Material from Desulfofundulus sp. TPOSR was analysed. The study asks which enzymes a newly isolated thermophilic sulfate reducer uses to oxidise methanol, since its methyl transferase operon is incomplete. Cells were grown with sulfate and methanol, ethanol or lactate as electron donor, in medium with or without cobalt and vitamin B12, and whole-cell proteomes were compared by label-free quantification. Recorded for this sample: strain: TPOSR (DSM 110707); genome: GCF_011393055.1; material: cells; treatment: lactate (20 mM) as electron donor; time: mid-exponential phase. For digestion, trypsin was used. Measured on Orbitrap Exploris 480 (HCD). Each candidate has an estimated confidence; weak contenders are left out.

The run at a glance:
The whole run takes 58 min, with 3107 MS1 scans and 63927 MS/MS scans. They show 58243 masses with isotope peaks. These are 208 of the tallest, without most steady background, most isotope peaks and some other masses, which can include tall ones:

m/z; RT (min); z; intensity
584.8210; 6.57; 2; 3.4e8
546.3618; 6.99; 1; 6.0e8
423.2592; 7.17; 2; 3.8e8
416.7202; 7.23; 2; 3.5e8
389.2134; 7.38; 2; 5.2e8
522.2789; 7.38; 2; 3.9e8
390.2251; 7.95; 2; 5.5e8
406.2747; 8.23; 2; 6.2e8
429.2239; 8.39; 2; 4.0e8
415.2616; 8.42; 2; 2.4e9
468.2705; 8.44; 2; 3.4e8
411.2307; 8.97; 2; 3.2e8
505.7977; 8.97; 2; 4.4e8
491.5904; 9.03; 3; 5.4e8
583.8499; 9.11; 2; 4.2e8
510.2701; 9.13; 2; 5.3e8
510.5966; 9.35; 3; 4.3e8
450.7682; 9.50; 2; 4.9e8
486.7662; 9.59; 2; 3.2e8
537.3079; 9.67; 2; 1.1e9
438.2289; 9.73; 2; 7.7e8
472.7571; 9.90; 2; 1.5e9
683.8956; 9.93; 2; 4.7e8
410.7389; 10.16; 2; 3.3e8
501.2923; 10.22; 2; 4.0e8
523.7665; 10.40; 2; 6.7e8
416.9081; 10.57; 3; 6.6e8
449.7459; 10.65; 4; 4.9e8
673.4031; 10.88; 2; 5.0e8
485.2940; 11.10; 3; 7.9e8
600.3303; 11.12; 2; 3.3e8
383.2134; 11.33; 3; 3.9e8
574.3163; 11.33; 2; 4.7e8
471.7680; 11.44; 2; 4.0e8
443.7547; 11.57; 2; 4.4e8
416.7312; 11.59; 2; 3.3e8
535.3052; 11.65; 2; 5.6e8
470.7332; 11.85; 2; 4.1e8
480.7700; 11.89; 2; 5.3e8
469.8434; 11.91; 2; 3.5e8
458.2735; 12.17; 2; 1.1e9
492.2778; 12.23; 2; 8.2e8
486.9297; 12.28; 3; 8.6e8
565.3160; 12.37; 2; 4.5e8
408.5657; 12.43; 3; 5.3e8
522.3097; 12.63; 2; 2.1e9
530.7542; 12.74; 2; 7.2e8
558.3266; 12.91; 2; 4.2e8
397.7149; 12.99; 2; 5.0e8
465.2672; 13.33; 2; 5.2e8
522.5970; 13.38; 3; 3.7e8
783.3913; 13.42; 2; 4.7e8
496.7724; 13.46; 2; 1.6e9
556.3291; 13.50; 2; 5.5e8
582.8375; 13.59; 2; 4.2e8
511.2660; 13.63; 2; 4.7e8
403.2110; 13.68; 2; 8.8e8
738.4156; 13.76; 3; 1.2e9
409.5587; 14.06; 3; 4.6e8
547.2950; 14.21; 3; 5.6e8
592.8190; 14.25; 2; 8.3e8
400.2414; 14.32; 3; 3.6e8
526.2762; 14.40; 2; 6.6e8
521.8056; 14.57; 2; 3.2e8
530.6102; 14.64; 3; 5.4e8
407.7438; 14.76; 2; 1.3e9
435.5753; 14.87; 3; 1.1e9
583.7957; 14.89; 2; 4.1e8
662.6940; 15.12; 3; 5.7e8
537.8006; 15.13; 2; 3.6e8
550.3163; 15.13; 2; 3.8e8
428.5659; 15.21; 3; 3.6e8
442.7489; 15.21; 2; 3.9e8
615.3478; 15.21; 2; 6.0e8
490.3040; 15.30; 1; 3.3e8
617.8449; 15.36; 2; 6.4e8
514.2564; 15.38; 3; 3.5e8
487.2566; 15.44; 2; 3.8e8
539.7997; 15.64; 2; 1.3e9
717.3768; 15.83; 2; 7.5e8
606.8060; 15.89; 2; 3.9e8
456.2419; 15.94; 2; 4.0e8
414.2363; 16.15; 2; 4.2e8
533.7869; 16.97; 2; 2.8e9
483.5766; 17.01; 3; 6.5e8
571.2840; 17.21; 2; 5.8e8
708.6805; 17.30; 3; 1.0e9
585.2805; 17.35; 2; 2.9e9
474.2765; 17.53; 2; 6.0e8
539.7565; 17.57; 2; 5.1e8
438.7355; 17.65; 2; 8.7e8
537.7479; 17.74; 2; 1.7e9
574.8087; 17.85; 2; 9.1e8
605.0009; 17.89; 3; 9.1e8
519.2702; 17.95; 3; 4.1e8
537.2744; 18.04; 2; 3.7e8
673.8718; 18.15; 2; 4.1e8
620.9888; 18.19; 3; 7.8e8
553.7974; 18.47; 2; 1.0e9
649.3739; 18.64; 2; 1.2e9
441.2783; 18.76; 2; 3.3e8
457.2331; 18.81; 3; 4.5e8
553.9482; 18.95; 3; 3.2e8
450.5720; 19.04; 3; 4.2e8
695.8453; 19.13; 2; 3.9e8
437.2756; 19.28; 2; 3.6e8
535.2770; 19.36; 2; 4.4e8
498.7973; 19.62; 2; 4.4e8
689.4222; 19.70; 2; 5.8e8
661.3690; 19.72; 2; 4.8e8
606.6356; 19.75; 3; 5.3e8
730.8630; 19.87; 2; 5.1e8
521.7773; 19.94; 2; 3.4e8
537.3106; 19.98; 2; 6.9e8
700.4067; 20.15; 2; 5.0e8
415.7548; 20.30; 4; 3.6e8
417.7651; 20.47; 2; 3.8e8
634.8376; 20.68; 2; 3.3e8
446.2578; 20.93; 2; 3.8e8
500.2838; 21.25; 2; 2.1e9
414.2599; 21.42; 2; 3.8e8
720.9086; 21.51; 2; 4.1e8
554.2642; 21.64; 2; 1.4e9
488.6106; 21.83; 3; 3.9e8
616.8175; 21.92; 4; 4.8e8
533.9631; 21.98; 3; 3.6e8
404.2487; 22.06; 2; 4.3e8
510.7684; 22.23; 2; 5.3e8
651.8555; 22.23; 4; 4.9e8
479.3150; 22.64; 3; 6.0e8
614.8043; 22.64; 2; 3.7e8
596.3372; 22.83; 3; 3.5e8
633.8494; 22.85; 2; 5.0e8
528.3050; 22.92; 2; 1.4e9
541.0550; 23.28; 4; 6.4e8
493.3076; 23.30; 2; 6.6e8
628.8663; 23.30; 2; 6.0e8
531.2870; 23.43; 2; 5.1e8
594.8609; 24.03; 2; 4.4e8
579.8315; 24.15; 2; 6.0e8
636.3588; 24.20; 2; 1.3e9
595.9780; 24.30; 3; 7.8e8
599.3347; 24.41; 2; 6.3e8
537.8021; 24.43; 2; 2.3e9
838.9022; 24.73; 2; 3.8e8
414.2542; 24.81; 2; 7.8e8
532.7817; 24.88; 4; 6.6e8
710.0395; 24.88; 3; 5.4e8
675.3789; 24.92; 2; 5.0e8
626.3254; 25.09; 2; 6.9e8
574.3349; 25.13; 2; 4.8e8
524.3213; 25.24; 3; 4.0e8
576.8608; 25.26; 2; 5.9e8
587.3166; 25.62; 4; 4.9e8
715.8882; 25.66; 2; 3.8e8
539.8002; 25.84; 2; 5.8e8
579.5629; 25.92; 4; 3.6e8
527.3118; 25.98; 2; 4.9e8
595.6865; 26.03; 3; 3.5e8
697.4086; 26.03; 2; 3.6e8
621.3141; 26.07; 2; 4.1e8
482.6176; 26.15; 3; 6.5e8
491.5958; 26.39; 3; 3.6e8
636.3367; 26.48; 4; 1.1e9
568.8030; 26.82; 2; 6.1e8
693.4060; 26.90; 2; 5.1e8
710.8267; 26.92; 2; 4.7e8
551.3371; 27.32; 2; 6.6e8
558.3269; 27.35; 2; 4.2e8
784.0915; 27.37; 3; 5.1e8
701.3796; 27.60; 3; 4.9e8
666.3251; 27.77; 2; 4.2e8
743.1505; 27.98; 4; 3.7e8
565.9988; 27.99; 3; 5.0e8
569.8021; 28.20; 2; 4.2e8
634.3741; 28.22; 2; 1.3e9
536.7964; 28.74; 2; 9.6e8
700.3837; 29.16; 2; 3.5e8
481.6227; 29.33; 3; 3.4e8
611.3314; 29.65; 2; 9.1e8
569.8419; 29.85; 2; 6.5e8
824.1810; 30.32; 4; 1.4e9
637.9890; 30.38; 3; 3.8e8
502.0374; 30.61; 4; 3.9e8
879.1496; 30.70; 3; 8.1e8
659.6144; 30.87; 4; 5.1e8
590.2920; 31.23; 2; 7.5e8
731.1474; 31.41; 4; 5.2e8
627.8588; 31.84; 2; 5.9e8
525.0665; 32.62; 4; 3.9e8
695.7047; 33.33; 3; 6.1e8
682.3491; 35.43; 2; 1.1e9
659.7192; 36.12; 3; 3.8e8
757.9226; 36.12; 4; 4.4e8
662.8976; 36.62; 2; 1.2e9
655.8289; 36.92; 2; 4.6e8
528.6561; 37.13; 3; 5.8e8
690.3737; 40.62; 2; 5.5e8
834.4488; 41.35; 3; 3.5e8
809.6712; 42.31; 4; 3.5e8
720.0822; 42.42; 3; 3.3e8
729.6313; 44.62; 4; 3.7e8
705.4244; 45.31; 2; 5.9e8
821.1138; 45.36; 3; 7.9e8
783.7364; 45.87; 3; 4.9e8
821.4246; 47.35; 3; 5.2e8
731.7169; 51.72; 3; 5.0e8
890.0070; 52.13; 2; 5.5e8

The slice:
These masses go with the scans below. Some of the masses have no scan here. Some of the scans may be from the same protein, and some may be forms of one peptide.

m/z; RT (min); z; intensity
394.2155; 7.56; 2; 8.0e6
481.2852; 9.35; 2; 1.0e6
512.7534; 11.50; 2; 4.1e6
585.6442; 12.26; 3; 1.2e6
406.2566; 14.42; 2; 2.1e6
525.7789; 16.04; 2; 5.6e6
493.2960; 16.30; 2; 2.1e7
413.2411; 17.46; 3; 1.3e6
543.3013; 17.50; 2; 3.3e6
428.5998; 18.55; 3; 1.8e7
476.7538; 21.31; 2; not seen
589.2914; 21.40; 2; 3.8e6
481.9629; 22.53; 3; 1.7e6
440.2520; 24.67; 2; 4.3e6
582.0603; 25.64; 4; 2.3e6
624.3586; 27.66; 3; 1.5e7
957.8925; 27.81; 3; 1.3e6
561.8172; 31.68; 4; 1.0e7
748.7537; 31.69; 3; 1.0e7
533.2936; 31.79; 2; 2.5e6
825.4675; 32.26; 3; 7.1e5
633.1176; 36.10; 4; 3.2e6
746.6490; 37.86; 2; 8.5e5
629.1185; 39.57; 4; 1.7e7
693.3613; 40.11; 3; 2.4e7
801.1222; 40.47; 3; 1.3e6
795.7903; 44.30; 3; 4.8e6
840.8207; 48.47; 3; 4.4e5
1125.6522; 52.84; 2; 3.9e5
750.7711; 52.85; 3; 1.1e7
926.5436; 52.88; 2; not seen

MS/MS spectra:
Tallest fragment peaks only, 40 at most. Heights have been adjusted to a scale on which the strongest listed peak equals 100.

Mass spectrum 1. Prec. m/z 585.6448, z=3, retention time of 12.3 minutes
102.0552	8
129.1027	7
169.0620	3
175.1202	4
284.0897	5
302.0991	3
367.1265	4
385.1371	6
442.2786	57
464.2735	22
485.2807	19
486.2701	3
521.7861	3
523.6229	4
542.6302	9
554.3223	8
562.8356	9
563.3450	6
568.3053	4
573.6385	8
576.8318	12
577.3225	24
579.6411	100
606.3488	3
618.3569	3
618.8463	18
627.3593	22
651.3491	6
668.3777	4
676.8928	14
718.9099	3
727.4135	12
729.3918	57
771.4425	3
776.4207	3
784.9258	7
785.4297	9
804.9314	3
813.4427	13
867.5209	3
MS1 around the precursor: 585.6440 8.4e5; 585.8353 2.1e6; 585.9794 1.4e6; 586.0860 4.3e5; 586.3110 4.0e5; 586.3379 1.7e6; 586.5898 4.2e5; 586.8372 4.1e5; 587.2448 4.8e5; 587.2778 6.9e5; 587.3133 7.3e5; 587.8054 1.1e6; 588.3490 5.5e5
Leading candidate: EGDTVETRPIAGTRPR
Probability correct: 99%
Protein: Anthranilate synthase component 1 (SAMN02745219_02008, A0A1M6HGA7, Desulfofundulus thermosubterraneus)
Fragment ions: 175.1202 -> y1, 867.5209 -> y8, 562.8356 -> y10 2+, 627.3593 -> y11 2+, 676.8928 -> y12 2+, 727.4135 -> y13 2+, 485.2807 -> y13 3+, 784.9258 -> y14 2+, 523.6229 -> y14 3+, 813.4427 -> y15 2+, 542.6302 -> y15 3+, 302.0991 -> b3, 554.3223 -> y10-NH3 2+, 618.3569 -> y11-H2O 2+, 618.8463 -> y11-NH3 2+, 668.3777 -> y12-NH3 2+, 718.9099 -> y13-NH3 2+, 776.4207 -> y14-NH3 2+, 804.9314 -> y15-NH3 2+, 169.0620 -> b2-H2O, 284.0897 -> b3-H2O, 385.1371 -> b4-H2O, 102.0552 -> a1, 579.6411 -> parent-H2O 3+, 486.2701 -> internal-VETR, 785.4297 -> y14 2+ M+1

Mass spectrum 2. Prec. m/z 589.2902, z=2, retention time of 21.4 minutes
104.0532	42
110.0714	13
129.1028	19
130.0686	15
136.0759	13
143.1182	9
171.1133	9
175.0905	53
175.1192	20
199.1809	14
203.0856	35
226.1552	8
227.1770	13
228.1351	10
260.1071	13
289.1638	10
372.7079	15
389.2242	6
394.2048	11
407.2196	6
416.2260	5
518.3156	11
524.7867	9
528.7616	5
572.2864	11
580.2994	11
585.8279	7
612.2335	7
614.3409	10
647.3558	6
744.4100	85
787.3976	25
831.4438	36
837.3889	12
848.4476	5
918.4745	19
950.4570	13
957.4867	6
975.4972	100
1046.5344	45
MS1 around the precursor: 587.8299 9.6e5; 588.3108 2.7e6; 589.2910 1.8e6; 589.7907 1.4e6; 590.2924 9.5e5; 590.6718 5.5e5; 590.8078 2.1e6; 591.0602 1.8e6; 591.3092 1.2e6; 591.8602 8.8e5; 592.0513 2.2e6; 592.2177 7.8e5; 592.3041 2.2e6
Leading candidate: MAGSSPEMLVR
Probability correct: 99%
Protein: Anthranilate synthase component 1 (SAMN02745219_02008, A0A1M6HGA7, Desulfofundulus thermosubterraneus)
Fragment ions: 175.1192 -> y1, 518.3156 -> y4, 647.3558 -> y5, 744.4100 -> y6, 372.7079 -> y6 2+, 831.4438 -> y7, 416.2260 -> y7 2+, 918.4745 -> y8, 975.4972 -> y9, 1046.5344 -> y10, 203.0856 -> b2, 260.1071 -> b3, 407.2196 -> y7-H2O 2+, 957.4867 -> y9-H2O, 175.0905 -> a2, 104.0532 -> immonium M

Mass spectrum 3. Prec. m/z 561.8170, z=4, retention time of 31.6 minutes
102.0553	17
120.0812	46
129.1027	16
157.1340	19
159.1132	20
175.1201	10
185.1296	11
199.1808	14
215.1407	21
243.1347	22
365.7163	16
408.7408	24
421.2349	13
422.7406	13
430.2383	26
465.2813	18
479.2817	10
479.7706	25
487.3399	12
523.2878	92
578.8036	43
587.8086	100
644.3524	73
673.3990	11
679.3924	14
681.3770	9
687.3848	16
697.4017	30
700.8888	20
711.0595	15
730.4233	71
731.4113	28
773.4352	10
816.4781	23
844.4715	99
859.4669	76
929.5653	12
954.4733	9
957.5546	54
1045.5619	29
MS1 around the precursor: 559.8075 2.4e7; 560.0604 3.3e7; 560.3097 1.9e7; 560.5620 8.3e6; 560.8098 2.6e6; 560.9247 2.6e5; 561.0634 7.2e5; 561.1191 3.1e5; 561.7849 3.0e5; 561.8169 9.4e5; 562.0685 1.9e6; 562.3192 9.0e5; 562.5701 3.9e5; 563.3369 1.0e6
Leading candidate: LATR(me)GPSFLLESVEGGEKLAR
Probability correct: 80%
Protein: Anthranilate synthase component 1 (SAMN02745219_02008, A0A1M6HGA7, Desulfofundulus thermosubterraneus), if the peptide is right
Fragment ions: 175.1201 -> y1, 487.3399 -> y4, 673.3990 -> y6, 730.4233 -> y7, 365.7163 -> y7 2+, 859.4669 -> y8, 430.2383 -> y8 2+, 479.7706 -> y9 2+, 1045.5619 -> y10, 523.2878 -> y10 2+, 587.8086 -> y11 2+, 644.3524 -> y12 2+, 700.8888 -> y13 2+, 687.3848 -> y19 3+, 711.0595 -> y20 3+, 185.1296 -> b2, 697.4017 -> b7, 844.4715 -> b8, 422.7406 -> b8 2+, 957.5546 -> b9, 479.2817 -> b9 2+, 421.2349 -> y8-H2O 2+, 578.8036 -> y11-H2O 2+, 679.3924 -> b7-H2O, 157.1340 -> a2, 816.4781 -> a8, 929.5653 -> a9, 215.1407 -> internal-LE-CO, 243.1347 -> internal-LE, 102.0553 -> immonium E, 120.0812 -> immonium F

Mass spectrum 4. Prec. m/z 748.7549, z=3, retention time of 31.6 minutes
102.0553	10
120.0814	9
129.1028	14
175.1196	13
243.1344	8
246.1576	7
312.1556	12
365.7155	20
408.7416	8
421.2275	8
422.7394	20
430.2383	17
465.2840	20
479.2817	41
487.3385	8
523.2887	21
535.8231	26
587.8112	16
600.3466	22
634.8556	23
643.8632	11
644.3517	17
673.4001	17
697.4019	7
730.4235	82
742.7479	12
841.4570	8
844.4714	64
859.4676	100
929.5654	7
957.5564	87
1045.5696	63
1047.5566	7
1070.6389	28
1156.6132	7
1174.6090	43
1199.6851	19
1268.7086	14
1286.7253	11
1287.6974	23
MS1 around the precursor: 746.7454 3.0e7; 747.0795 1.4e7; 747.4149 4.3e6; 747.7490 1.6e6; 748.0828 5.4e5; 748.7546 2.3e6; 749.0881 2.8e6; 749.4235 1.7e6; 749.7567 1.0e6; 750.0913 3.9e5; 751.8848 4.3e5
Leading candidate: LATR(me)GPSFLLESVEGGEKLAR
Probability correct: 80%
Protein: Anthranilate synthase component 1 (SAMN02745219_02008, A0A1M6HGA7, Desulfofundulus thermosubterraneus), if the peptide is right
Fragment ions: 175.1196 -> y1, 246.1576 -> y2, 487.3385 -> y4, 673.4001 -> y6, 730.4235 -> y7, 365.7155 -> y7 2+, 859.4676 -> y8, 430.2383 -> y8 2+, 1045.5696 -> y10, 523.2887 -> y10 2+, 1174.6090 -> y11, 587.8112 -> y11 2+, 1287.6974 -> y12, 644.3517 -> y12 2+, 697.4019 -> b7, 844.4714 -> b8, 422.7394 -> b8 2+, 957.5564 -> b9, 479.2817 -> b9 2+, 1070.6389 -> b10, 535.8231 -> b10 2+, 1199.6851 -> b11, 600.3466 -> b11 2+, 1286.7253 -> b12, 643.8632 -> b12 2+, 841.4570 -> y8-H2O, 421.2275 -> y8-H2O 2+, 1268.7086 -> b12-H2O, 634.8556 -> b12-H2O 2+, 929.5654 -> a9, 742.7479 -> parent-H2O 3+, 243.1344 -> internal-LE, 102.0553 -> immonium E, 120.0814 -> immonium F

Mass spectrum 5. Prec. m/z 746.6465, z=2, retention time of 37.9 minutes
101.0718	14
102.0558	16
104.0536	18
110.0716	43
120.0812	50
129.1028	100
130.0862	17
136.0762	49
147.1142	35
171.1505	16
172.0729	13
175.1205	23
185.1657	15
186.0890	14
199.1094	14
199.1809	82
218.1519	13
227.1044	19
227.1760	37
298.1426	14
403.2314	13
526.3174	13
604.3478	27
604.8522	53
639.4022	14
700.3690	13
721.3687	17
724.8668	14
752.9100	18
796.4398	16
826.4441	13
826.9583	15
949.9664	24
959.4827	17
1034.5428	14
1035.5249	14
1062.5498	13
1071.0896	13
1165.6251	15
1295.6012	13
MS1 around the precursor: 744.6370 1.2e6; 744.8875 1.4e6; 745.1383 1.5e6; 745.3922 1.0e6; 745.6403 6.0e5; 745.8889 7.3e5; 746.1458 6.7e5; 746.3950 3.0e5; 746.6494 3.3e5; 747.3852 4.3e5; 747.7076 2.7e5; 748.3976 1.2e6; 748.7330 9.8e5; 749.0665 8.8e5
Leading candidate: unknown

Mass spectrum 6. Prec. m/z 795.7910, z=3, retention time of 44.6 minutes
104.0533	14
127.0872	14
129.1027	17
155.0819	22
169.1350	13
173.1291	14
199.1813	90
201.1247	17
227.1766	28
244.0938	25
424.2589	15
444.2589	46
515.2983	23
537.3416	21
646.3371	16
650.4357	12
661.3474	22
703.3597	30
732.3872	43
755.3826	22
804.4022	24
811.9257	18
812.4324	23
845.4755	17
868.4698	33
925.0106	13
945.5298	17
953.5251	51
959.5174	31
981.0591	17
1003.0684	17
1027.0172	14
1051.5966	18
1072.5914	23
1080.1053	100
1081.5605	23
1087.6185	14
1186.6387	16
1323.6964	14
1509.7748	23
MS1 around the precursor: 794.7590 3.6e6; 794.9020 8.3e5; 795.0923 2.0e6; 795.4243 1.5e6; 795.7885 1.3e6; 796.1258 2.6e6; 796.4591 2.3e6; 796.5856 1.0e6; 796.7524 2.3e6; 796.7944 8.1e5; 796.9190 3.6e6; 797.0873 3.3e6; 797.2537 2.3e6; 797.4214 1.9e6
Leading candidate: IIGPVGLLIGEHNINIAAMQVGR
Probability correct: 99%
Protein: D-3-phosphoglycerate dehydrogenase (SAMN02745219_03140, A0A1M6LFM6, Desulfofundulus thermosubterraneus)
Fragment ions: 661.3474 -> y6, 732.3872 -> y7, 845.4755 -> y8, 959.5174 -> y9, 1072.5914 -> y10, 1186.6387 -> y11, 1323.6964 -> y12, 1509.7748 -> y14, 755.3826 -> y14 2+, 811.9257 -> y15 2+, 868.4698 -> y16 2+, 925.0106 -> y17 2+, 953.5251 -> y18 2+, 1003.0684 -> y19 2+, 1051.5966 -> y20 2+, 1080.1053 -> y21 2+, 227.1766 -> b2, 537.3416 -> b6, 650.4357 -> b7, 199.1813 -> a2, 127.0872 -> internal-GP-CO, 155.0819 -> internal-GP, 104.0533 -> immonium M, 812.4324 -> y15 2+ M+1

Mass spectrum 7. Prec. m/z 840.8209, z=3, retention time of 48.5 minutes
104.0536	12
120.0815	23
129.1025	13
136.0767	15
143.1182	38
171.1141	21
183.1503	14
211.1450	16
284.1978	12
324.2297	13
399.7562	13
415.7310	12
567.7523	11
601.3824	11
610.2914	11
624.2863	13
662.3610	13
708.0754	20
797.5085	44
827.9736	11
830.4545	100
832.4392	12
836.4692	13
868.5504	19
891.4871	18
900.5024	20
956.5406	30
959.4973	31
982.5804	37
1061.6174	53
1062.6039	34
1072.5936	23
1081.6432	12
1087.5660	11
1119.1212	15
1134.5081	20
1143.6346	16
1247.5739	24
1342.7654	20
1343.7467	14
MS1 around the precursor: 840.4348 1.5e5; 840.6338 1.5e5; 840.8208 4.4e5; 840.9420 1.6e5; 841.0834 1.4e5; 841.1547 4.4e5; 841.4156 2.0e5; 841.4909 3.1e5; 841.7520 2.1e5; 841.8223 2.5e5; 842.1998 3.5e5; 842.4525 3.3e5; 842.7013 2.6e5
Leading candidate: GLLDPILQQTVNFVNAPVLAKNR
Probability correct: 90%
Protein: D-3-phosphoglycerate dehydrogenase (SAMN02745219_03140, A0A1M6LFM6, Desulfofundulus thermosubterraneus)
Fragment ions: 601.3824 -> y5, 797.5085 -> y7, 868.5504 -> y8, 982.5804 -> y9, 1081.6432 -> y10, 1342.7654 -> y12, 956.5406 -> y17 2+, 1061.6174 -> y19 2+, 1119.1212 -> y20 2+, 171.1141 -> b2, 284.1978 -> b3, 891.4871 -> y16-NH3 2+, 1062.6039 -> b10-NH3, 143.1182 -> a2, 183.1503 -> internal-PI-CO, 211.1450 -> internal-PI, 324.2297 -> internal-PIL, 120.0815 -> immonium F
Probably mixed in: GGTEVHFGEYGLMALEPAWITSR (3+, m/z 841.08): 662.3610 -> y5, 830.4545 -> y7, 959.4973 -> y8, 1247.5739 -> b12

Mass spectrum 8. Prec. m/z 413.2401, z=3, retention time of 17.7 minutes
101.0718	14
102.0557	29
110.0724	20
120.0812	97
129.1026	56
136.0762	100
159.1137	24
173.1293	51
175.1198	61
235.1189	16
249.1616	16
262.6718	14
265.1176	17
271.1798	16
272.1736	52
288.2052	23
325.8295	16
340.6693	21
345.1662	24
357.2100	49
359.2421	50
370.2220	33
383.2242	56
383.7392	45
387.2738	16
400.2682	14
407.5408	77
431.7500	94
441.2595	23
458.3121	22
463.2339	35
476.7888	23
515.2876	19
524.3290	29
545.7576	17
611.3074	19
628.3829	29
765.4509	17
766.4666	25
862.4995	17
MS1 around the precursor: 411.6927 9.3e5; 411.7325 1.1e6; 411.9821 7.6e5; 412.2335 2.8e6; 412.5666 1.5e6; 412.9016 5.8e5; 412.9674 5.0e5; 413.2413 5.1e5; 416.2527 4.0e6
Leading candidate: LYVPHIDKPR
Probability correct: 99%
Protein: D-3-phosphoglycerate dehydrogenase (SAMN02745219_03140, A0A1M6LFM6, Desulfofundulus thermosubterraneus)
Fragment ions: 175.1198 -> y1, 272.1736 -> y2, 400.2682 -> y3, 628.3829 -> y5, 765.4509 -> y6, 383.2242 -> y6 2+, 862.4995 -> y7, 431.7500 -> y7 2+, 249.1616 -> a2, 463.2339 -> internal-PHID, 110.0724 -> immonium H, 136.0762 -> immonium Y

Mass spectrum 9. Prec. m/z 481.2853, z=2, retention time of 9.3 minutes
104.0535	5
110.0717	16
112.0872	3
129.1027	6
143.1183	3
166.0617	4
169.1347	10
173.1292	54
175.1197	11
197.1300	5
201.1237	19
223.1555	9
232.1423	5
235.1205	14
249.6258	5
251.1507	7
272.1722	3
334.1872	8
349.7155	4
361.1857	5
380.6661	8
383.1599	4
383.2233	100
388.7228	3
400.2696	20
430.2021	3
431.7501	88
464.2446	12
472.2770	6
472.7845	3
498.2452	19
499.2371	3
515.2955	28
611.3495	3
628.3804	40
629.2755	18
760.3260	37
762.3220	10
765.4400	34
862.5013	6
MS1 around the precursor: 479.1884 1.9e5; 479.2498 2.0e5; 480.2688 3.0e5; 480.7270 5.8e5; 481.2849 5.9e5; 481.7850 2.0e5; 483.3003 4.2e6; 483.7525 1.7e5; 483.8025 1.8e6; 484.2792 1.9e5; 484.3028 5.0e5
Against scan 8, this peptide measures about 276.14 Da lighter. Recurring here: that scan's y1, y2, y3, y5, y6, y6 2+ and y7 2+.
Leading candidate: VPHIDKPR
Probability correct: 99%
Protein: D-3-phosphoglycerate dehydrogenase (SAMN02745219_03140, A0A1M6LFM6, Desulfofundulus thermosubterraneus)
Fragment ions: 175.1197 -> y1, 272.1722 -> y2, 400.2696 -> y3, 515.2955 -> y4, 628.3804 -> y5, 765.4400 -> y6, 383.2233 -> y6 2+, 431.7501 -> y7 2+, 197.1300 -> b2, 334.1872 -> b3, 611.3495 -> y5-NH3, 169.1347 -> a2, 472.2770 -> parent-H2O 2+, 223.1555 -> internal-HI-CO, 235.1205 -> internal-PH, 251.1507 -> internal-HI, 110.0717 -> immonium H, 112.0872 -> immonium R-NH3

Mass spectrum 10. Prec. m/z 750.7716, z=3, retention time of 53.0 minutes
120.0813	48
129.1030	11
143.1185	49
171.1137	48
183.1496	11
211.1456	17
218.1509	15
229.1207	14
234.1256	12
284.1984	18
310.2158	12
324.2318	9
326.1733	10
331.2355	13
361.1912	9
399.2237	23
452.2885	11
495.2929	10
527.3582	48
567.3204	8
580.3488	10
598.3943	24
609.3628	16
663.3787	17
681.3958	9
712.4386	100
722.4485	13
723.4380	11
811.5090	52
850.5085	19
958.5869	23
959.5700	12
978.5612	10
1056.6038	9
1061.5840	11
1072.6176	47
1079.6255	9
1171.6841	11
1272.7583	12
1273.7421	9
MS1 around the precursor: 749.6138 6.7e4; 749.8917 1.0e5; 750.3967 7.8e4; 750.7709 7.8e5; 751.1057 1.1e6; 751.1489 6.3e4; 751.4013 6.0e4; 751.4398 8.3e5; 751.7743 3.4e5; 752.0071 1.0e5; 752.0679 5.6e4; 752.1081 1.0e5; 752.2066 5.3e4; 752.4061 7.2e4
Against scan 7, the neutral mass is about 270.15 Da lighter. The peaks in common include scan 7's b2 and b3. Shifted by that mass: that scan's y5 to 331.2355 (y3 here), y7 to 527.3582 (y5 here), y8 to 598.3943 (y6 here), y9 to 712.4386 (y7 here), y10 to 811.5090 (y8 here).
Leading candidate: GLLDPILQQTVNFVNAPVLAK
Probability correct: 99%
Protein: D-3-phosphoglycerate dehydrogenase (SAMN02745219_03140, A0A1M6LFM6, Desulfofundulus thermosubterraneus)
Fragment ions: 218.1509 -> y2, 331.2355 -> y3, 527.3582 -> y5, 598.3943 -> y6, 712.4386 -> y7, 811.5090 -> y8, 1072.6176 -> y10, 1171.6841 -> y11, 171.1137 -> b2, 284.1984 -> b3, 399.2237 -> b4, 609.3628 -> b6, 722.4485 -> b7, 850.5085 -> b8, 978.5612 -> b9, 129.1030 -> y1-H2O, 143.1185 -> a2, 183.1496 -> internal-PI-CO, 211.1456 -> internal-PI, 229.1207 -> internal-LD, 310.2158 -> internal-PVL, 324.2318 -> internal-PIL, 326.1733 -> internal-LDP, 361.1912 -> internal-VNF, 452.2885 -> internal-PILQ, 580.3488 -> internal-PILQQ, 681.3958 -> internal-PILQQT, 120.0813 -> immonium F

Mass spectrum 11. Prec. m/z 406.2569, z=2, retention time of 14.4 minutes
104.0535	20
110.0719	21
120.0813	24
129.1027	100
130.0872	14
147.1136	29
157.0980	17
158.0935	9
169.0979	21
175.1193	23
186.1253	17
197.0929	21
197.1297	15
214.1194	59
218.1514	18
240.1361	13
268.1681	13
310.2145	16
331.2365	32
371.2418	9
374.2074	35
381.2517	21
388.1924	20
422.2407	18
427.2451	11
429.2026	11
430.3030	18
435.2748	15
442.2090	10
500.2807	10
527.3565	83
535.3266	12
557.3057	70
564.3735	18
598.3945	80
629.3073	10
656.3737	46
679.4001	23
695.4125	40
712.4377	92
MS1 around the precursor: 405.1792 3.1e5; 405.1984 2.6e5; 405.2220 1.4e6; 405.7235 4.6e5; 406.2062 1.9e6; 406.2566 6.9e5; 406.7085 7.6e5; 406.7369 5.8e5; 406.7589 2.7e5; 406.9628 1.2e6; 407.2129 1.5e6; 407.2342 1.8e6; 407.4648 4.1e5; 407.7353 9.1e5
Compared with scan 10, this peptide measures about 1438.79 Da lighter. The peaks in common include scan 10's y2, y3, y5, y6 and y7.
Leading candidate: VNAPVLAK
Probability correct: 99%
Protein: D-3-phosphoglycerate dehydrogenase (SAMN02745219_03140, A0A1M6LFM6, Desulfofundulus thermosubterraneus)
Fragment ions: 147.1136 -> y1, 218.1514 -> y2, 331.2365 -> y3, 430.3030 -> y4, 527.3565 -> y5, 598.3945 -> y6, 712.4377 -> y7, 214.1194 -> b2, 129.1027 -> y1-H2O, 130.0872 -> y1-NH3, 695.4125 -> y7-NH3, 197.0929 -> b2-NH3, 186.1253 -> a2, 169.0979 -> internal-AP, 197.1297 -> internal-PV, 268.1681 -> internal-APV, 310.2145 -> internal-PVL, 381.2517 -> internal-APVL

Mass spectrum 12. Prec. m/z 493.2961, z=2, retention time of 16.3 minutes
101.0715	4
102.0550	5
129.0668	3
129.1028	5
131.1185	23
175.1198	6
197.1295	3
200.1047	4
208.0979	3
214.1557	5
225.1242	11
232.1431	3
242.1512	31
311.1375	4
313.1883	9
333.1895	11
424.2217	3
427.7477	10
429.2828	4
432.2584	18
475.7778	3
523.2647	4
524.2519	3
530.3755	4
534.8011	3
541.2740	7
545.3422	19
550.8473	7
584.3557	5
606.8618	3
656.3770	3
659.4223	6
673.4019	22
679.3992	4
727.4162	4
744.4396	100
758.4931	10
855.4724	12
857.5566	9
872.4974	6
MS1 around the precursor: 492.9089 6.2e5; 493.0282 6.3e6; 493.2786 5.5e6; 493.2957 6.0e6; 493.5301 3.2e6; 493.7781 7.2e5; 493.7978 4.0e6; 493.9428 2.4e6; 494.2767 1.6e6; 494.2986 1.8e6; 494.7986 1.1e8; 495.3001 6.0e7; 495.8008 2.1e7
Leading candidate: LQAQLVTGR
Probability correct: 99%
Protein: D-3-phosphoglycerate dehydrogenase (SAMN02745219_03140, A0A1M6LFM6, Desulfofundulus thermosubterraneus)
Fragment ions: 175.1198 -> y1, 232.1431 -> y2, 333.1895 -> y3, 432.2584 -> y4, 545.3422 -> y5, 673.4019 -> y6, 744.4396 -> y7, 872.4974 -> y8, 242.1512 -> b2, 313.1883 -> b3, 656.3770 -> y6-NH3, 727.4162 -> y7-NH3, 855.4724 -> y8-NH3, 427.7477 -> y8-H2O 2+, 225.1242 -> b2-NH3, 424.2217 -> b4-NH3, 214.1557 -> a2, 200.1047 -> internal-QA, 101.0715 -> immonium Q

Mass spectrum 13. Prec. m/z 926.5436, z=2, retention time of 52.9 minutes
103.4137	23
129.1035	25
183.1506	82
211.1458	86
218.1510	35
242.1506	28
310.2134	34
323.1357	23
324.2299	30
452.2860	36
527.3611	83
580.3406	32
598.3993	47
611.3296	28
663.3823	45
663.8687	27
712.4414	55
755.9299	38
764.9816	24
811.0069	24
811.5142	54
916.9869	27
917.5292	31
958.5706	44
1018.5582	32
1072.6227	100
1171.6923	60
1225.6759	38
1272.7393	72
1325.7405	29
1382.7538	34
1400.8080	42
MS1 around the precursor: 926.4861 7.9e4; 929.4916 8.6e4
Compared with scan 10, the neutral mass is about 398.22 Da lighter. Recurring here: scan 10's y2, y5, y6, y7, y8, y10 and y11. Shifted by that mass: scan 10's b6 to 211.1458 (b2 here), b7 to 324.2299 (b3 here), b8 to 452.2860 (b4 here), b9 to 580.3406 (b5 here).
Leading candidate: PILQQTVNFVNAPVLAK
Probability correct: 99%
Protein: D-3-phosphoglycerate dehydrogenase (SAMN02745219_03140, A0A1M6LFM6, Desulfofundulus thermosubterraneus)
Fragment ions: 218.1510 -> y2, 527.3611 -> y5, 598.3993 -> y6, 712.4414 -> y7, 811.5142 -> y8, 958.5706 -> y9, 1072.6227 -> y10, 1171.6923 -> y11, 1272.7393 -> y12, 1400.8080 -> y13, 211.1458 -> b2, 324.2299 -> b3, 452.2860 -> b4, 580.3406 -> b5, 1325.7405 -> b12, 129.1035 -> y1-H2O, 755.9299 -> y14-H2O 2+, 663.3823 -> b6-H2O, 183.1506 -> a2, 917.5292 -> parent-H2O 2+, 242.1506 -> internal-LQ, 310.2134 -> internal-PVL

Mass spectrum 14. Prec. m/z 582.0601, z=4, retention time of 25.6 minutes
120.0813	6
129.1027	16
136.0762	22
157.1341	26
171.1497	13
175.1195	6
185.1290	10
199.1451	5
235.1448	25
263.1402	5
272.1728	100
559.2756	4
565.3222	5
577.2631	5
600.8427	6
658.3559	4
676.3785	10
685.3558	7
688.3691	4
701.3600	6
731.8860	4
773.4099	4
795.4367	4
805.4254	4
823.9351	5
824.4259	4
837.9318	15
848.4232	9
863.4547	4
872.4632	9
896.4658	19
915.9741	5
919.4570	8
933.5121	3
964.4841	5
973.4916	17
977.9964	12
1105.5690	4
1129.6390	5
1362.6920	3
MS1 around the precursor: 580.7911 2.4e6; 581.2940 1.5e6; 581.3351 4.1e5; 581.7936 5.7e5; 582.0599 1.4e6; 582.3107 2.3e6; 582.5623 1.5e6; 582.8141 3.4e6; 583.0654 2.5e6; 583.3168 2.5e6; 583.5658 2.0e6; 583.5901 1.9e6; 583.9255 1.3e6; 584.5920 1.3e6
Leading candidate: VYSDKVEKSVAGTLFGKEDPR
Probability correct: 90%
Protein: D-3-phosphoglycerate dehydrogenase (SAMN02745219_03140, A0A1M6LFM6, Desulfofundulus thermosubterraneus)
Fragment ions: 175.1195 -> y1, 272.1728 -> y2, 701.3600 -> y6, 848.4232 -> y7, 688.3691 -> y19 3+, 263.1402 -> b2, 685.3558 -> b19 3+, 235.1448 -> a2, 120.0813 -> immonium F, 136.0762 -> immonium Y

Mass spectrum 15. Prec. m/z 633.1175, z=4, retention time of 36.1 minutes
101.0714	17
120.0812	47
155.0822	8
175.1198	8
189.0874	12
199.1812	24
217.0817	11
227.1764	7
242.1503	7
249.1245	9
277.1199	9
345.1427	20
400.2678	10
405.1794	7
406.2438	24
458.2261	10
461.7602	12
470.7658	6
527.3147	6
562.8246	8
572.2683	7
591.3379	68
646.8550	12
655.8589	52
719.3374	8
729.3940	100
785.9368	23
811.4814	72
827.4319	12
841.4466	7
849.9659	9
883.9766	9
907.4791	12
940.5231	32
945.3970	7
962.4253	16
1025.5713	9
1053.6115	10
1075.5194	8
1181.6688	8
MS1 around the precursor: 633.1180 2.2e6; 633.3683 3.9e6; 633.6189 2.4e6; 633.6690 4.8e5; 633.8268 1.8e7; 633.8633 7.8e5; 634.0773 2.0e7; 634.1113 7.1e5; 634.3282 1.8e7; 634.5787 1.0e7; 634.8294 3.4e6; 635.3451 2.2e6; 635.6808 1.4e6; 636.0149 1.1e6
Leading candidate: IIGPVGLLIGEHNINIAAM(ox)QVGRK
Probability correct: 35%
Protein: D-3-phosphoglycerate dehydrogenase (SAMN02745219_03140, A0A1M6LFM6, Desulfofundulus thermosubterraneus), if the peptide is right
Fragment ions: 827.4319 -> y15 2+, 883.9766 -> y16 2+, 940.5231 -> y17 2+, 1025.5713 -> y19 2+, 227.1764 -> b2, 199.1812 -> a2, 101.0714 -> immonium Q

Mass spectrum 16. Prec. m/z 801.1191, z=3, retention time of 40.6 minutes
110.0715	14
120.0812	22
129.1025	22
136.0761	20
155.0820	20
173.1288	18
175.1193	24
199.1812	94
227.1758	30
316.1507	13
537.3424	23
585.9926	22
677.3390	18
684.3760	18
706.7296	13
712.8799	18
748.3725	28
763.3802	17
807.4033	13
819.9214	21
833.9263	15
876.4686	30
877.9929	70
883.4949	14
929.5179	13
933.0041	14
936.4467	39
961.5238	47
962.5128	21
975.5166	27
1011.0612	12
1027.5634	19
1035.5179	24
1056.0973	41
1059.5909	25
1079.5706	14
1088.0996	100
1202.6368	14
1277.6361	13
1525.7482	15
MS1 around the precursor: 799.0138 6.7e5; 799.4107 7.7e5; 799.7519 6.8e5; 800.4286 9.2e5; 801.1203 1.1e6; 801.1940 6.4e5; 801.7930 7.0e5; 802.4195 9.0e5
Compared with scan 6, this peptide measures about 15.98 Da heavier. Recurring here: scan 6's b2 and b6. Shifted by that mass: that scan's y6 to 677.3390, y7 to 748.3725, y9 to 975.5166, y11 to 1202.6368, y14 to 1525.7482.
Leading candidate: IIGPVGLLIGEHNINIAAM(ox)QVGR
Probability correct: 99%
Protein: D-3-phosphoglycerate dehydrogenase (SAMN02745219_03140, A0A1M6LFM6, Desulfofundulus thermosubterraneus)
Fragment ions: 175.1193 -> y1, 677.3390 -> y6, 748.3725 -> y7, 975.5166 -> y9, 1202.6368 -> y11, 1525.7482 -> y14, 763.3802 -> y14 2+, 819.9214 -> y15 2+, 876.4686 -> y16 2+, 933.0041 -> y17 2+, 961.5238 -> y18 2+, 1011.0612 -> y19 2+, 1059.5909 -> y20 2+, 1088.0996 -> y21 2+, 227.1758 -> b2, 537.3424 -> b6, 684.3760 -> y7-CH4SO, 929.5179 -> y18-CH4SO 2+, 1056.0973 -> y21-CH4SO 2+, 1079.5706 -> y21-NH3 2+, 1027.5634 -> b20-NH3 2+, 199.1812 -> a2, 155.0820 -> internal-GP, 110.0715 -> immonium H

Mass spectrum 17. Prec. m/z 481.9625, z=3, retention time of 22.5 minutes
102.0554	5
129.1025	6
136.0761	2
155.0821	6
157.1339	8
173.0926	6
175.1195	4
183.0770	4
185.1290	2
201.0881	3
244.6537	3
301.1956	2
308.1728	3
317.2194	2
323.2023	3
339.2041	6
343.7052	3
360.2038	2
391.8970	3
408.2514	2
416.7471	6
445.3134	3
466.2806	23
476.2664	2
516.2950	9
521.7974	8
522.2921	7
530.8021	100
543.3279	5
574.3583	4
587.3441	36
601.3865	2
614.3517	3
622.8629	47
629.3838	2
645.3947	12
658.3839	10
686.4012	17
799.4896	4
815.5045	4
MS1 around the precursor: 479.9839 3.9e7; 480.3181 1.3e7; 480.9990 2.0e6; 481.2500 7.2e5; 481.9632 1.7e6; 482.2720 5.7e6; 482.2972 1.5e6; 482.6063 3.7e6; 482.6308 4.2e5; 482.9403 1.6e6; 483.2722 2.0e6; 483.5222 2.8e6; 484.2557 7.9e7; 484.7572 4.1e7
Leading candidate: VRPYLGLAEKLGK
Probability correct: 99%
Protein: D-3-phosphoglycerate dehydrogenase (SAMN02745219_03140, A0A1M6LFM6, Desulfofundulus thermosubterraneus)
Fragment ions: 317.2194 -> y3, 445.3134 -> y4, 574.3583 -> y5, 645.3947 -> y6, 323.2023 -> y6 2+, 815.5045 -> y8, 408.2514 -> y8 2+, 516.2950 -> b4, 629.3838 -> b5, 686.4012 -> b6, 343.7052 -> b6 2+, 799.4896 -> b7, 129.1025 -> y1-H2O, 601.3865 -> a5, 102.0554 -> immonium E, 136.0761 -> immonium Y

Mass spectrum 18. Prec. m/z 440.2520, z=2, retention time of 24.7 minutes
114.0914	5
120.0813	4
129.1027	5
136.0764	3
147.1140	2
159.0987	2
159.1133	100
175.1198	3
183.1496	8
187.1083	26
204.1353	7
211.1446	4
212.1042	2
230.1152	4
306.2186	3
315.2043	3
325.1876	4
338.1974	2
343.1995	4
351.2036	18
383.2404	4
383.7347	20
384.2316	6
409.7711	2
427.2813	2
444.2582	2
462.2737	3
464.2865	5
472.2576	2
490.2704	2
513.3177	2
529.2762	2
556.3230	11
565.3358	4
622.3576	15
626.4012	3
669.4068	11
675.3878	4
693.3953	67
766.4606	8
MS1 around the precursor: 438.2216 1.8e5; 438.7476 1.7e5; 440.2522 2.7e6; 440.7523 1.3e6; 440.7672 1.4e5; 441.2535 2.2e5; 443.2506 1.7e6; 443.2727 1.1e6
Leading candidate: SVAGTLFGK
Probability correct: 99%
Protein: D-3-phosphoglycerate dehydrogenase (SAMN02745219_03140, A0A1M6LFM6, Desulfofundulus thermosubterraneus)
Fragment ions: 147.1140 -> y1, 204.1353 -> y2, 351.2036 -> y3, 464.2865 -> y4, 565.3358 -> y5, 622.3576 -> y6, 693.3953 -> y7, 187.1083 -> b2, 129.1027 -> y1-H2O, 675.3878 -> y7-H2O, 338.1974 -> y7-H2O 2+, 159.1133 -> a2, 212.1042 -> internal-AGT-H2O, 230.1152 -> internal-AGT, 343.1995 -> internal-AGTL, 120.0813 -> immonium F

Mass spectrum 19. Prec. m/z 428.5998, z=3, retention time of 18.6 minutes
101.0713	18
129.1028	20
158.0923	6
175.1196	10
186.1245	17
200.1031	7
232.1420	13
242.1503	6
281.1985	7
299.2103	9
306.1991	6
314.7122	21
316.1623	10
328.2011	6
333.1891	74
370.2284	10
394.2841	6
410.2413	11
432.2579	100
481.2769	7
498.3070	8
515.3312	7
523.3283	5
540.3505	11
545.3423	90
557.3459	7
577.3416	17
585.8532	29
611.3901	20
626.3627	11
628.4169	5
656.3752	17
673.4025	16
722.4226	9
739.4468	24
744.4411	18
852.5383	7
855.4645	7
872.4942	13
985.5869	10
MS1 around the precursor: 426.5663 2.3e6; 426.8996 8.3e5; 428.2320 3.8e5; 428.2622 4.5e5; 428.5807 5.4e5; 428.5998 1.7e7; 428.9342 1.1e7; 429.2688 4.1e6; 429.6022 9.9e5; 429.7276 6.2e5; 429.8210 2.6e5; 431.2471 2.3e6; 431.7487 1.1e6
Relative to scan 12, this peptide measures about 298.20 Da heavier. The peaks in common include that scan's y1, y2, y3, y4, y5, y6, y7 and y8. Shifted by that mass: that scan's b2 to 540.3505 (b5 here), b3 to 611.3901 (b6 here).
Leading candidate: LGKLQAQLVTGR
Probability correct: 99%
Protein: D-3-phosphoglycerate dehydrogenase (SAMN02745219_03140, A0A1M6LFM6, Desulfofundulus thermosubterraneus)
Fragment ions: 175.1196 -> y1, 232.1420 -> y2, 333.1891 -> y3, 432.2579 -> y4, 545.3423 -> y5, 673.4025 -> y6, 744.4411 -> y7, 872.4942 -> y8, 985.5869 -> y9, 557.3459 -> y10 2+, 585.8532 -> y11 2+, 299.2103 -> b3, 540.3505 -> b5, 611.3901 -> b6, 306.1991 -> b6 2+, 739.4468 -> b7, 370.2284 -> b7 2+, 852.5383 -> b8, 158.0923 -> y1-NH3, 316.1623 -> y3-NH3, 656.3752 -> y6-NH3, 328.2011 -> y6-H2O 2+, 855.4645 -> y8-NH3, 577.3416 -> y11-NH3 2+, 281.1985 -> b3-H2O, 394.2841 -> b4-H2O, 523.3283 -> b5-NH3, 722.4226 -> b7-NH3, 186.1245 -> internal-GK, 200.1031 -> internal-QA, 242.1503 -> internal-LQ, 101.0713 -> immonium Q

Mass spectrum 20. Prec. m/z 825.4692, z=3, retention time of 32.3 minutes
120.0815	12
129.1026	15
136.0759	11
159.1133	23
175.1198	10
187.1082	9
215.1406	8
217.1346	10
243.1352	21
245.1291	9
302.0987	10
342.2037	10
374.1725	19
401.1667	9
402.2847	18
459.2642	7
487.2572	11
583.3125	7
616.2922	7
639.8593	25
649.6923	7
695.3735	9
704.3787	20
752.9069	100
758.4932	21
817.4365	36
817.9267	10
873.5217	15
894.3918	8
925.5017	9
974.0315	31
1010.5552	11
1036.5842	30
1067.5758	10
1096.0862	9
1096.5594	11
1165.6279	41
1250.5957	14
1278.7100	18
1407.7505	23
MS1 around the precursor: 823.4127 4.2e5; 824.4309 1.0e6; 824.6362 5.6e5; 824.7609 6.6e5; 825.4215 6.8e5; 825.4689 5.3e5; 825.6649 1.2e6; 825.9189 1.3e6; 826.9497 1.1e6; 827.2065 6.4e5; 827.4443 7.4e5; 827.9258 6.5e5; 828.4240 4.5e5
Leading candidate: IEVIYSGELAKQEVSPITTAVVK
Probability correct: 60%
Protein: D-3-phosphoglycerate dehydrogenase (SAMN02745219_03140, A0A1M6LFM6, Desulfofundulus thermosubterraneus), if the peptide is right
Fragment ions: 1010.5552 -> y19 2+, 243.1352 -> b2, 342.2037 -> b3, 129.1026 -> y1-H2O, 215.1406 -> a2, 136.0759 -> immonium Y

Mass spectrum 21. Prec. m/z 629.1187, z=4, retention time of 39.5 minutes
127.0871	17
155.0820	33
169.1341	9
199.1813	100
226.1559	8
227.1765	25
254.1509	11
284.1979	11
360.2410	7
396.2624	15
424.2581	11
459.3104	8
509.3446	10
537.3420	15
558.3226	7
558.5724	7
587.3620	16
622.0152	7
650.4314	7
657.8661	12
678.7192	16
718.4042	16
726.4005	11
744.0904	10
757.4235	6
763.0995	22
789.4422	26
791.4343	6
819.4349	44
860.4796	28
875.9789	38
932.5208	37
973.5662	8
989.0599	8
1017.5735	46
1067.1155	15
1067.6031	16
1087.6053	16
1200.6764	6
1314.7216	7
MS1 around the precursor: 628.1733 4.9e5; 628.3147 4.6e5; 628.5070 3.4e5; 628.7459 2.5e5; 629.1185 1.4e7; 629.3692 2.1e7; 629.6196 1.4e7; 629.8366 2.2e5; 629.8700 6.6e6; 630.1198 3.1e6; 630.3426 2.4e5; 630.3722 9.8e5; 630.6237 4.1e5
Against scan 6, the neutral mass is about 128.09 Da heavier. The peaks in common include scan 6's b2, b6 and b7. Moved by the same mass: that scan's y6 to 789.4422 (y7 here), y7 to 860.4796 (y8 here), y8 to 973.5662 (y9 here), y9 to 1087.6053 (y10 here), y11 to 1314.7216 (y12 here).
Leading candidate: IIGPVGLLIGEHNINIAAMQVGRK
Probability correct: 99%
Protein: D-3-phosphoglycerate dehydrogenase (SAMN02745219_03140, A0A1M6LFM6, Desulfofundulus thermosubterraneus)
Fragment ions: 360.2410 -> y3, 459.3104 -> y4, 587.3620 -> y5, 718.4042 -> y6, 789.4422 -> y7, 860.4796 -> y8, 973.5662 -> y9, 1087.6053 -> y10, 1314.7216 -> y12, 657.8661 -> y12 2+, 726.4005 -> y13 2+, 819.4349 -> y15 2+, 875.9789 -> y16 2+, 932.5208 -> y17 2+, 622.0152 -> y17 3+, 989.0599 -> y18 2+, 1017.5735 -> y19 2+, 678.7192 -> y19 3+, 1067.1155 -> y20 2+, 744.0904 -> y21 3+, 558.3226 -> y21 4+, 763.0995 -> y22 3+, 227.1765 -> b2, 284.1979 -> b3, 537.3420 -> b6, 650.4314 -> b7, 199.1813 -> a2, 509.3446 -> a6, 127.0871 -> internal-GP-CO, 155.0820 -> internal-GP, 254.1509 -> internal-GPV, 558.5724 -> y21 4+ M+1

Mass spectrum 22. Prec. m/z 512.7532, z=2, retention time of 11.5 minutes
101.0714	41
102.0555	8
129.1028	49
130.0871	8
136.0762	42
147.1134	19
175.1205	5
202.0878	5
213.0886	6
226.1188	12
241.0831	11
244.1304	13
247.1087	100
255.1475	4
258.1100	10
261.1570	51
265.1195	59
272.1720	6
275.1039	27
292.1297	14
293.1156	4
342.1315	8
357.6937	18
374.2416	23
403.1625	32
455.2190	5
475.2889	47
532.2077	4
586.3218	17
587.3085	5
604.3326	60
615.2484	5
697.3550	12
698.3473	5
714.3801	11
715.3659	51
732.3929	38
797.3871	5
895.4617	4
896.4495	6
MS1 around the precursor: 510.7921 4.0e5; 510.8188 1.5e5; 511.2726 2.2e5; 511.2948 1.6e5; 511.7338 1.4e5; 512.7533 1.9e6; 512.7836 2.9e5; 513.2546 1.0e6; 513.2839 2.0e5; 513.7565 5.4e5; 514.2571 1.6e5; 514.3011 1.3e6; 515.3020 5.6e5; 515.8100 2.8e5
Leading candidate: EYQETLNK
Probability correct: 99%
Protein: Anthranilate synthase component 1 (SAMN02745219_02008, A0A1M6HGA7, Desulfofundulus thermosubterraneus)
Fragment ions: 147.1134 -> y1, 261.1570 -> y2, 374.2416 -> y3, 475.2889 -> y4, 604.3326 -> y5, 732.3929 -> y6, 895.4617 -> y7, 293.1156 -> b2, 129.1028 -> y1-H2O, 130.0871 -> y1-NH3, 244.1304 -> y2-NH3, 586.3218 -> y5-H2O, 587.3085 -> y5-NH3, 714.3801 -> y6-H2O, 715.3659 -> y6-NH3, 357.6937 -> y6-H2O 2+, 275.1039 -> b2-H2O, 403.1625 -> b3-H2O, 532.2077 -> b4-H2O, 102.0555 -> a1, 265.1195 -> a2, 258.1100 -> internal-QE, 292.1297 -> internal-YQ, 101.0714 -> immonium Q, 136.0762 -> immonium Y

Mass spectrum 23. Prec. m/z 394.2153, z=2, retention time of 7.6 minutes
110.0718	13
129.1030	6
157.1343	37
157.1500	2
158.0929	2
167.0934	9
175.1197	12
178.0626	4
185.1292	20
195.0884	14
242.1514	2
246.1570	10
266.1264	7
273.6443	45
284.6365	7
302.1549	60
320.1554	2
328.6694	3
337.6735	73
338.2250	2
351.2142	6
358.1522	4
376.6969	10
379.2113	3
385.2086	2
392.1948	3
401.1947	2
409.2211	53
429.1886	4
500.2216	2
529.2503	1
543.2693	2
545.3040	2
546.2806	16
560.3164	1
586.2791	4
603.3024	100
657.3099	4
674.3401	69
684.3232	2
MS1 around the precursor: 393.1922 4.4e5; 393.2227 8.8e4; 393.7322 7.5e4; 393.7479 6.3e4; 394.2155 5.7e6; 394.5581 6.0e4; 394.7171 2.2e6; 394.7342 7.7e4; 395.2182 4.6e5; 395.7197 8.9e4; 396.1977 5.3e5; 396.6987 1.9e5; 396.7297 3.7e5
Leading candidate: LAGHFSR
Probability correct: 99%
Protein: Uncharacterized protein (GFC01_14630, A0A6N7ITU2, Desulfofundulus thermobenzoicus)
Fragment ions: 175.1197 -> y1, 409.2211 -> y3, 546.2806 -> y4, 273.6443 -> y4 2+, 603.3024 -> y5, 302.1549 -> y5 2+, 674.3401 -> y6, 337.6735 -> y6 2+, 185.1292 -> b2, 242.1514 -> b3, 379.2113 -> b4, 158.0929 -> y1-NH3, 392.1948 -> y3-NH3, 529.2503 -> y4-NH3, 586.2791 -> y5-NH3, 657.3099 -> y6-NH3, 328.6694 -> y6-H2O 2+, 157.1343 -> a2, 351.2142 -> a4, 385.2086 -> parent-H2O 2+, 167.0934 -> internal-GH-CO, 195.0884 -> internal-GH, 266.1264 -> internal-AGH, 429.1886 -> internal-GHFS, 110.0718 -> immonium H

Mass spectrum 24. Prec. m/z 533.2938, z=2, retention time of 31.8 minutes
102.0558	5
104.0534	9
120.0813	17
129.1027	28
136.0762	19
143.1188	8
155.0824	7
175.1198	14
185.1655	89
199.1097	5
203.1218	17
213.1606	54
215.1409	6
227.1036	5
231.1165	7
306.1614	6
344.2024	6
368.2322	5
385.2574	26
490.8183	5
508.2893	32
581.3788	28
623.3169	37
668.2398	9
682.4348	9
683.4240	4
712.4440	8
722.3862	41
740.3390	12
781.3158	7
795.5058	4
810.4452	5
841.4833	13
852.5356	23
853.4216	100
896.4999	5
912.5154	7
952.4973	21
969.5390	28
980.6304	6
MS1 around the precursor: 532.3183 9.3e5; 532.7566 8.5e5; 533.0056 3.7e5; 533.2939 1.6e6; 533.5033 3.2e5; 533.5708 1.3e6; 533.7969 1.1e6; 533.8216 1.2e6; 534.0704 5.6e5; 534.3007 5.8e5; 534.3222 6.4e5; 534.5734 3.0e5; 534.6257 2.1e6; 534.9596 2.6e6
Leading candidate: IVMVDGYRI
Probability correct: 99%
Protein: D-3-phosphoglycerate dehydrogenase (SAMN02745219_03140, A0A1M6LFM6, Desulfofundulus thermosubterraneus)
Fragment ions: 508.2893 -> y4, 623.3169 -> y5, 722.3862 -> y6, 853.4216 -> y7, 952.4973 -> y8, 213.1606 -> b2, 344.2024 -> b3, 185.1655 -> a2, 203.1218 -> internal-VM-CO, 231.1165 -> internal-VM, 104.0534 -> immonium M, 136.0762 -> immonium Y

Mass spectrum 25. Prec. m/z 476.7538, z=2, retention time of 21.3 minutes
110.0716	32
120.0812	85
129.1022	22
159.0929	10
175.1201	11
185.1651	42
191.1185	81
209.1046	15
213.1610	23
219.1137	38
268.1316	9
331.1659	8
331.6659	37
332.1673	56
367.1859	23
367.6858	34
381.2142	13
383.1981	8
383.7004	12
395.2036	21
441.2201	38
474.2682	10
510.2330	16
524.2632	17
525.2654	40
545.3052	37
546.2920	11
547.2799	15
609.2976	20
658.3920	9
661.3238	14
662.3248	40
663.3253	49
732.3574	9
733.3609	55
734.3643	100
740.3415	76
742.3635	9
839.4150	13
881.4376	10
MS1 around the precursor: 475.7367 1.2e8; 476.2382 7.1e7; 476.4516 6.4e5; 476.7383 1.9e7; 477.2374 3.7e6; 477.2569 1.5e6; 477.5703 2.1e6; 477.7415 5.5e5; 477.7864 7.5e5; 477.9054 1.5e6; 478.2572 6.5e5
Compared with scan 24, this peptide measures about 113.08 Da lighter. The peaks in common include scan 24's b2. Shifted by that mass: scan 24's y4 to 395.2036 (y3 here), y5 to 510.2330 (y4 here), y6 to 609.2976 (y5 here), y7 to 740.3415 (y6 here), y8 to 839.4150 (y7 here).
Leading candidate: IVMVDGYR
Probability correct: 99%
Protein: D-3-phosphoglycerate dehydrogenase (SAMN02745219_03140, A0A1M6LFM6, Desulfofundulus thermosubterraneus)
Fragment ions: 175.1201 -> y1, 395.2036 -> y3, 510.2330 -> y4, 609.2976 -> y5, 740.3415 -> y6, 839.4150 -> y7, 213.1610 -> b2, 185.1651 -> a2

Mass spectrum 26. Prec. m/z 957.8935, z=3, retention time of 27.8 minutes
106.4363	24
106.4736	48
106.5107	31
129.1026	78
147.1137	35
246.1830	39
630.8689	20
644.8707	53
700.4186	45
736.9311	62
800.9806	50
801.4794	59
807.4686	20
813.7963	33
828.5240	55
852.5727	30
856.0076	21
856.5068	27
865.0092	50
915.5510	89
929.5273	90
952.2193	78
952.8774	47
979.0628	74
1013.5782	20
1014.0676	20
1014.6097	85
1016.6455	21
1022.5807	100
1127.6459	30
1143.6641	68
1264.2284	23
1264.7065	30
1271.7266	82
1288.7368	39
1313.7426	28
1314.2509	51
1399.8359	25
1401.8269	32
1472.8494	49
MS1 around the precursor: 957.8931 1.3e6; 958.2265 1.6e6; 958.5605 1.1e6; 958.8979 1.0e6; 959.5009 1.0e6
Leading candidate: IRKIEVIYSGELAKQEVSPITTAVVK
Probability correct: 99%
Protein: D-3-phosphoglycerate dehydrogenase (SAMN02745219_03140, A0A1M6LFM6, Desulfofundulus thermosubterraneus)
Fragment ions: 147.1137 -> y1, 246.1830 -> y2, 828.5240 -> y8, 915.5510 -> y9, 1014.6097 -> y10, 1143.6641 -> y11, 1271.7266 -> y12, 1399.8359 -> y13, 700.4186 -> y13 2+, 852.5727 -> b7, 1288.7368 -> b11, 644.8707 -> b11 2+, 1401.8269 -> b12, 1472.8494 -> b13, 736.9311 -> b13 2+, 800.9806 -> b14 2+, 865.0092 -> b15 2+, 929.5273 -> b16 2+, 979.0628 -> b17 2+, 1022.5807 -> b18 2+, 1127.6459 -> b20 2+, 1264.2284 -> b23 2+, 1313.7426 -> b24 2+, 129.1026 -> y1-H2O, 856.0076 -> b15-H2O 2+, 856.5068 -> b15-NH3 2+, 1013.5782 -> b18-H2O 2+, 1014.0676 -> b18-NH3 2+, 952.2193 -> parent-NH3 3+, 801.4794 -> b14 2+ M+1, 1314.2509 -> b24 2+ M+1

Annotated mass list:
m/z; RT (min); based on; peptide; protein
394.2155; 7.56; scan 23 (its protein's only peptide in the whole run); LAGHFSR; Uncharacterized protein (A0A6N7ITU2) (rests on one peptide)
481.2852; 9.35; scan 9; VPHIDKPR; D-3-phosphoglycerate dehydrogenase (A0A1M6LFM6)
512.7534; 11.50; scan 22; EYQETLNK; Anthranilate synthase component 1 (A0A1M6HGA7)
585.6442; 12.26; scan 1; EGDTVETRPIAGTRPR; Anthranilate synthase component 1 (A0A1M6HGA7)
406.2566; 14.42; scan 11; VNAPVLAK; D-3-phosphoglycerate dehydrogenase (A0A1M6LFM6)
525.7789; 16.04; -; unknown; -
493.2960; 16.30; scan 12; LQAQLVTGR; D-3-phosphoglycerate dehydrogenase (A0A1M6LFM6)
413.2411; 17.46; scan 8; LYVPHIDKPR; D-3-phosphoglycerate dehydrogenase (A0A1M6LFM6)
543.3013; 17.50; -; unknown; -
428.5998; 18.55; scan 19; LGKLQAQLVTGR; D-3-phosphoglycerate dehydrogenase (A0A1M6LFM6)
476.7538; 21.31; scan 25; IVMVDGYR; D-3-phosphoglycerate dehydrogenase (A0A1M6LFM6)
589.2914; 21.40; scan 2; MAGSSPEMLVR; Anthranilate synthase component 1 (A0A1M6HGA7)
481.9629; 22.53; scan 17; VRPYLGLAEKLGK; D-3-phosphoglycerate dehydrogenase (A0A1M6LFM6)
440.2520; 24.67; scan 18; SVAGTLFGK; D-3-phosphoglycerate dehydrogenase (A0A1M6LFM6)
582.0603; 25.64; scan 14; VYSDKVEKSVAGTLFGKEDPR; D-3-phosphoglycerate dehydrogenase (A0A1M6LFM6)
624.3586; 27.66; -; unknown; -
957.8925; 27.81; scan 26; IRKIEVIYSGELAKQEVSPITTAVVK; D-3-phosphoglycerate dehydrogenase (A0A1M6LFM6)
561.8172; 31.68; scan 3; LATR(me)GPSFLLESVEGGEKLAR (uncertain); Anthranilate synthase component 1 (A0A1M6HGA7), if the peptide is right
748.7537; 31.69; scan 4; LATR(me)GPSFLLESVEGGEKLAR (uncertain); Anthranilate synthase component 1 (A0A1M6HGA7), if the peptide is right
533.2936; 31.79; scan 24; IVMVDGYRI; D-3-phosphoglycerate dehydrogenase (A0A1M6LFM6)
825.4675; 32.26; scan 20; IEVIYSGELAKQEVSPITTAVVK (uncertain); D-3-phosphoglycerate dehydrogenase (A0A1M6LFM6), if the peptide is right
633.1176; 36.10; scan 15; IIGPVGLLIGEHNINIAAM(ox)QVGRK (only a guess); D-3-phosphoglycerate dehydrogenase (A0A1M6LFM6), if the peptide is right
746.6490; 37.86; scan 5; unknown; -
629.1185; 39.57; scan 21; IIGPVGLLIGEHNINIAAMQVGRK; D-3-phosphoglycerate dehydrogenase (A0A1M6LFM6)
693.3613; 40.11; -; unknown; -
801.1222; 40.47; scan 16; IIGPVGLLIGEHNINIAAM(ox)QVGR; D-3-phosphoglycerate dehydrogenase (A0A1M6LFM6)
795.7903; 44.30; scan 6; IIGPVGLLIGEHNINIAAMQVGR; D-3-phosphoglycerate dehydrogenase (A0A1M6LFM6)
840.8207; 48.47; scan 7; GLLDPILQQTVNFVNAPVLAKNR; D-3-phosphoglycerate dehydrogenase (A0A1M6LFM6)
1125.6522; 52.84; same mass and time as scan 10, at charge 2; GLLDPILQQTVNFVNAPVLAK; D-3-phosphoglycerate dehydrogenase (A0A1M6LFM6)
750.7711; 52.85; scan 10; GLLDPILQQTVNFVNAPVLAK; D-3-phosphoglycerate dehydrogenase (A0A1M6LFM6)
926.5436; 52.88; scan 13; PILQQTVNFVNAPVLAK; D-3-phosphoglycerate dehydrogenase (A0A1M6LFM6)

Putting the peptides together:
- Scans 1, 2 and 22: 3 peptides of Anthranilate synthase component 1 (SAMN02745219_02008, A0A1M6HGA7, Desulfofundulus thermosubterraneus). These scans cover residues 345-355, 357-372 and 529-536 of its 550 residues. Scans 3 and 4 may belong here too.
- Scans 6, 7, 8, 9, 10, 11, 12, 13, 14, 16, 17, 18, 19, 21, 24, 25 and 26: 16 peptides of D-3-phosphoglycerate dehydrogenase (SAMN02745219_03140, A0A1M6LFM6, Desulfofundulus thermosubterraneus). These scans cover residues 325-395, 418-447 and 456-489 of its 527 residues. Scans 15 and 20 may belong here too.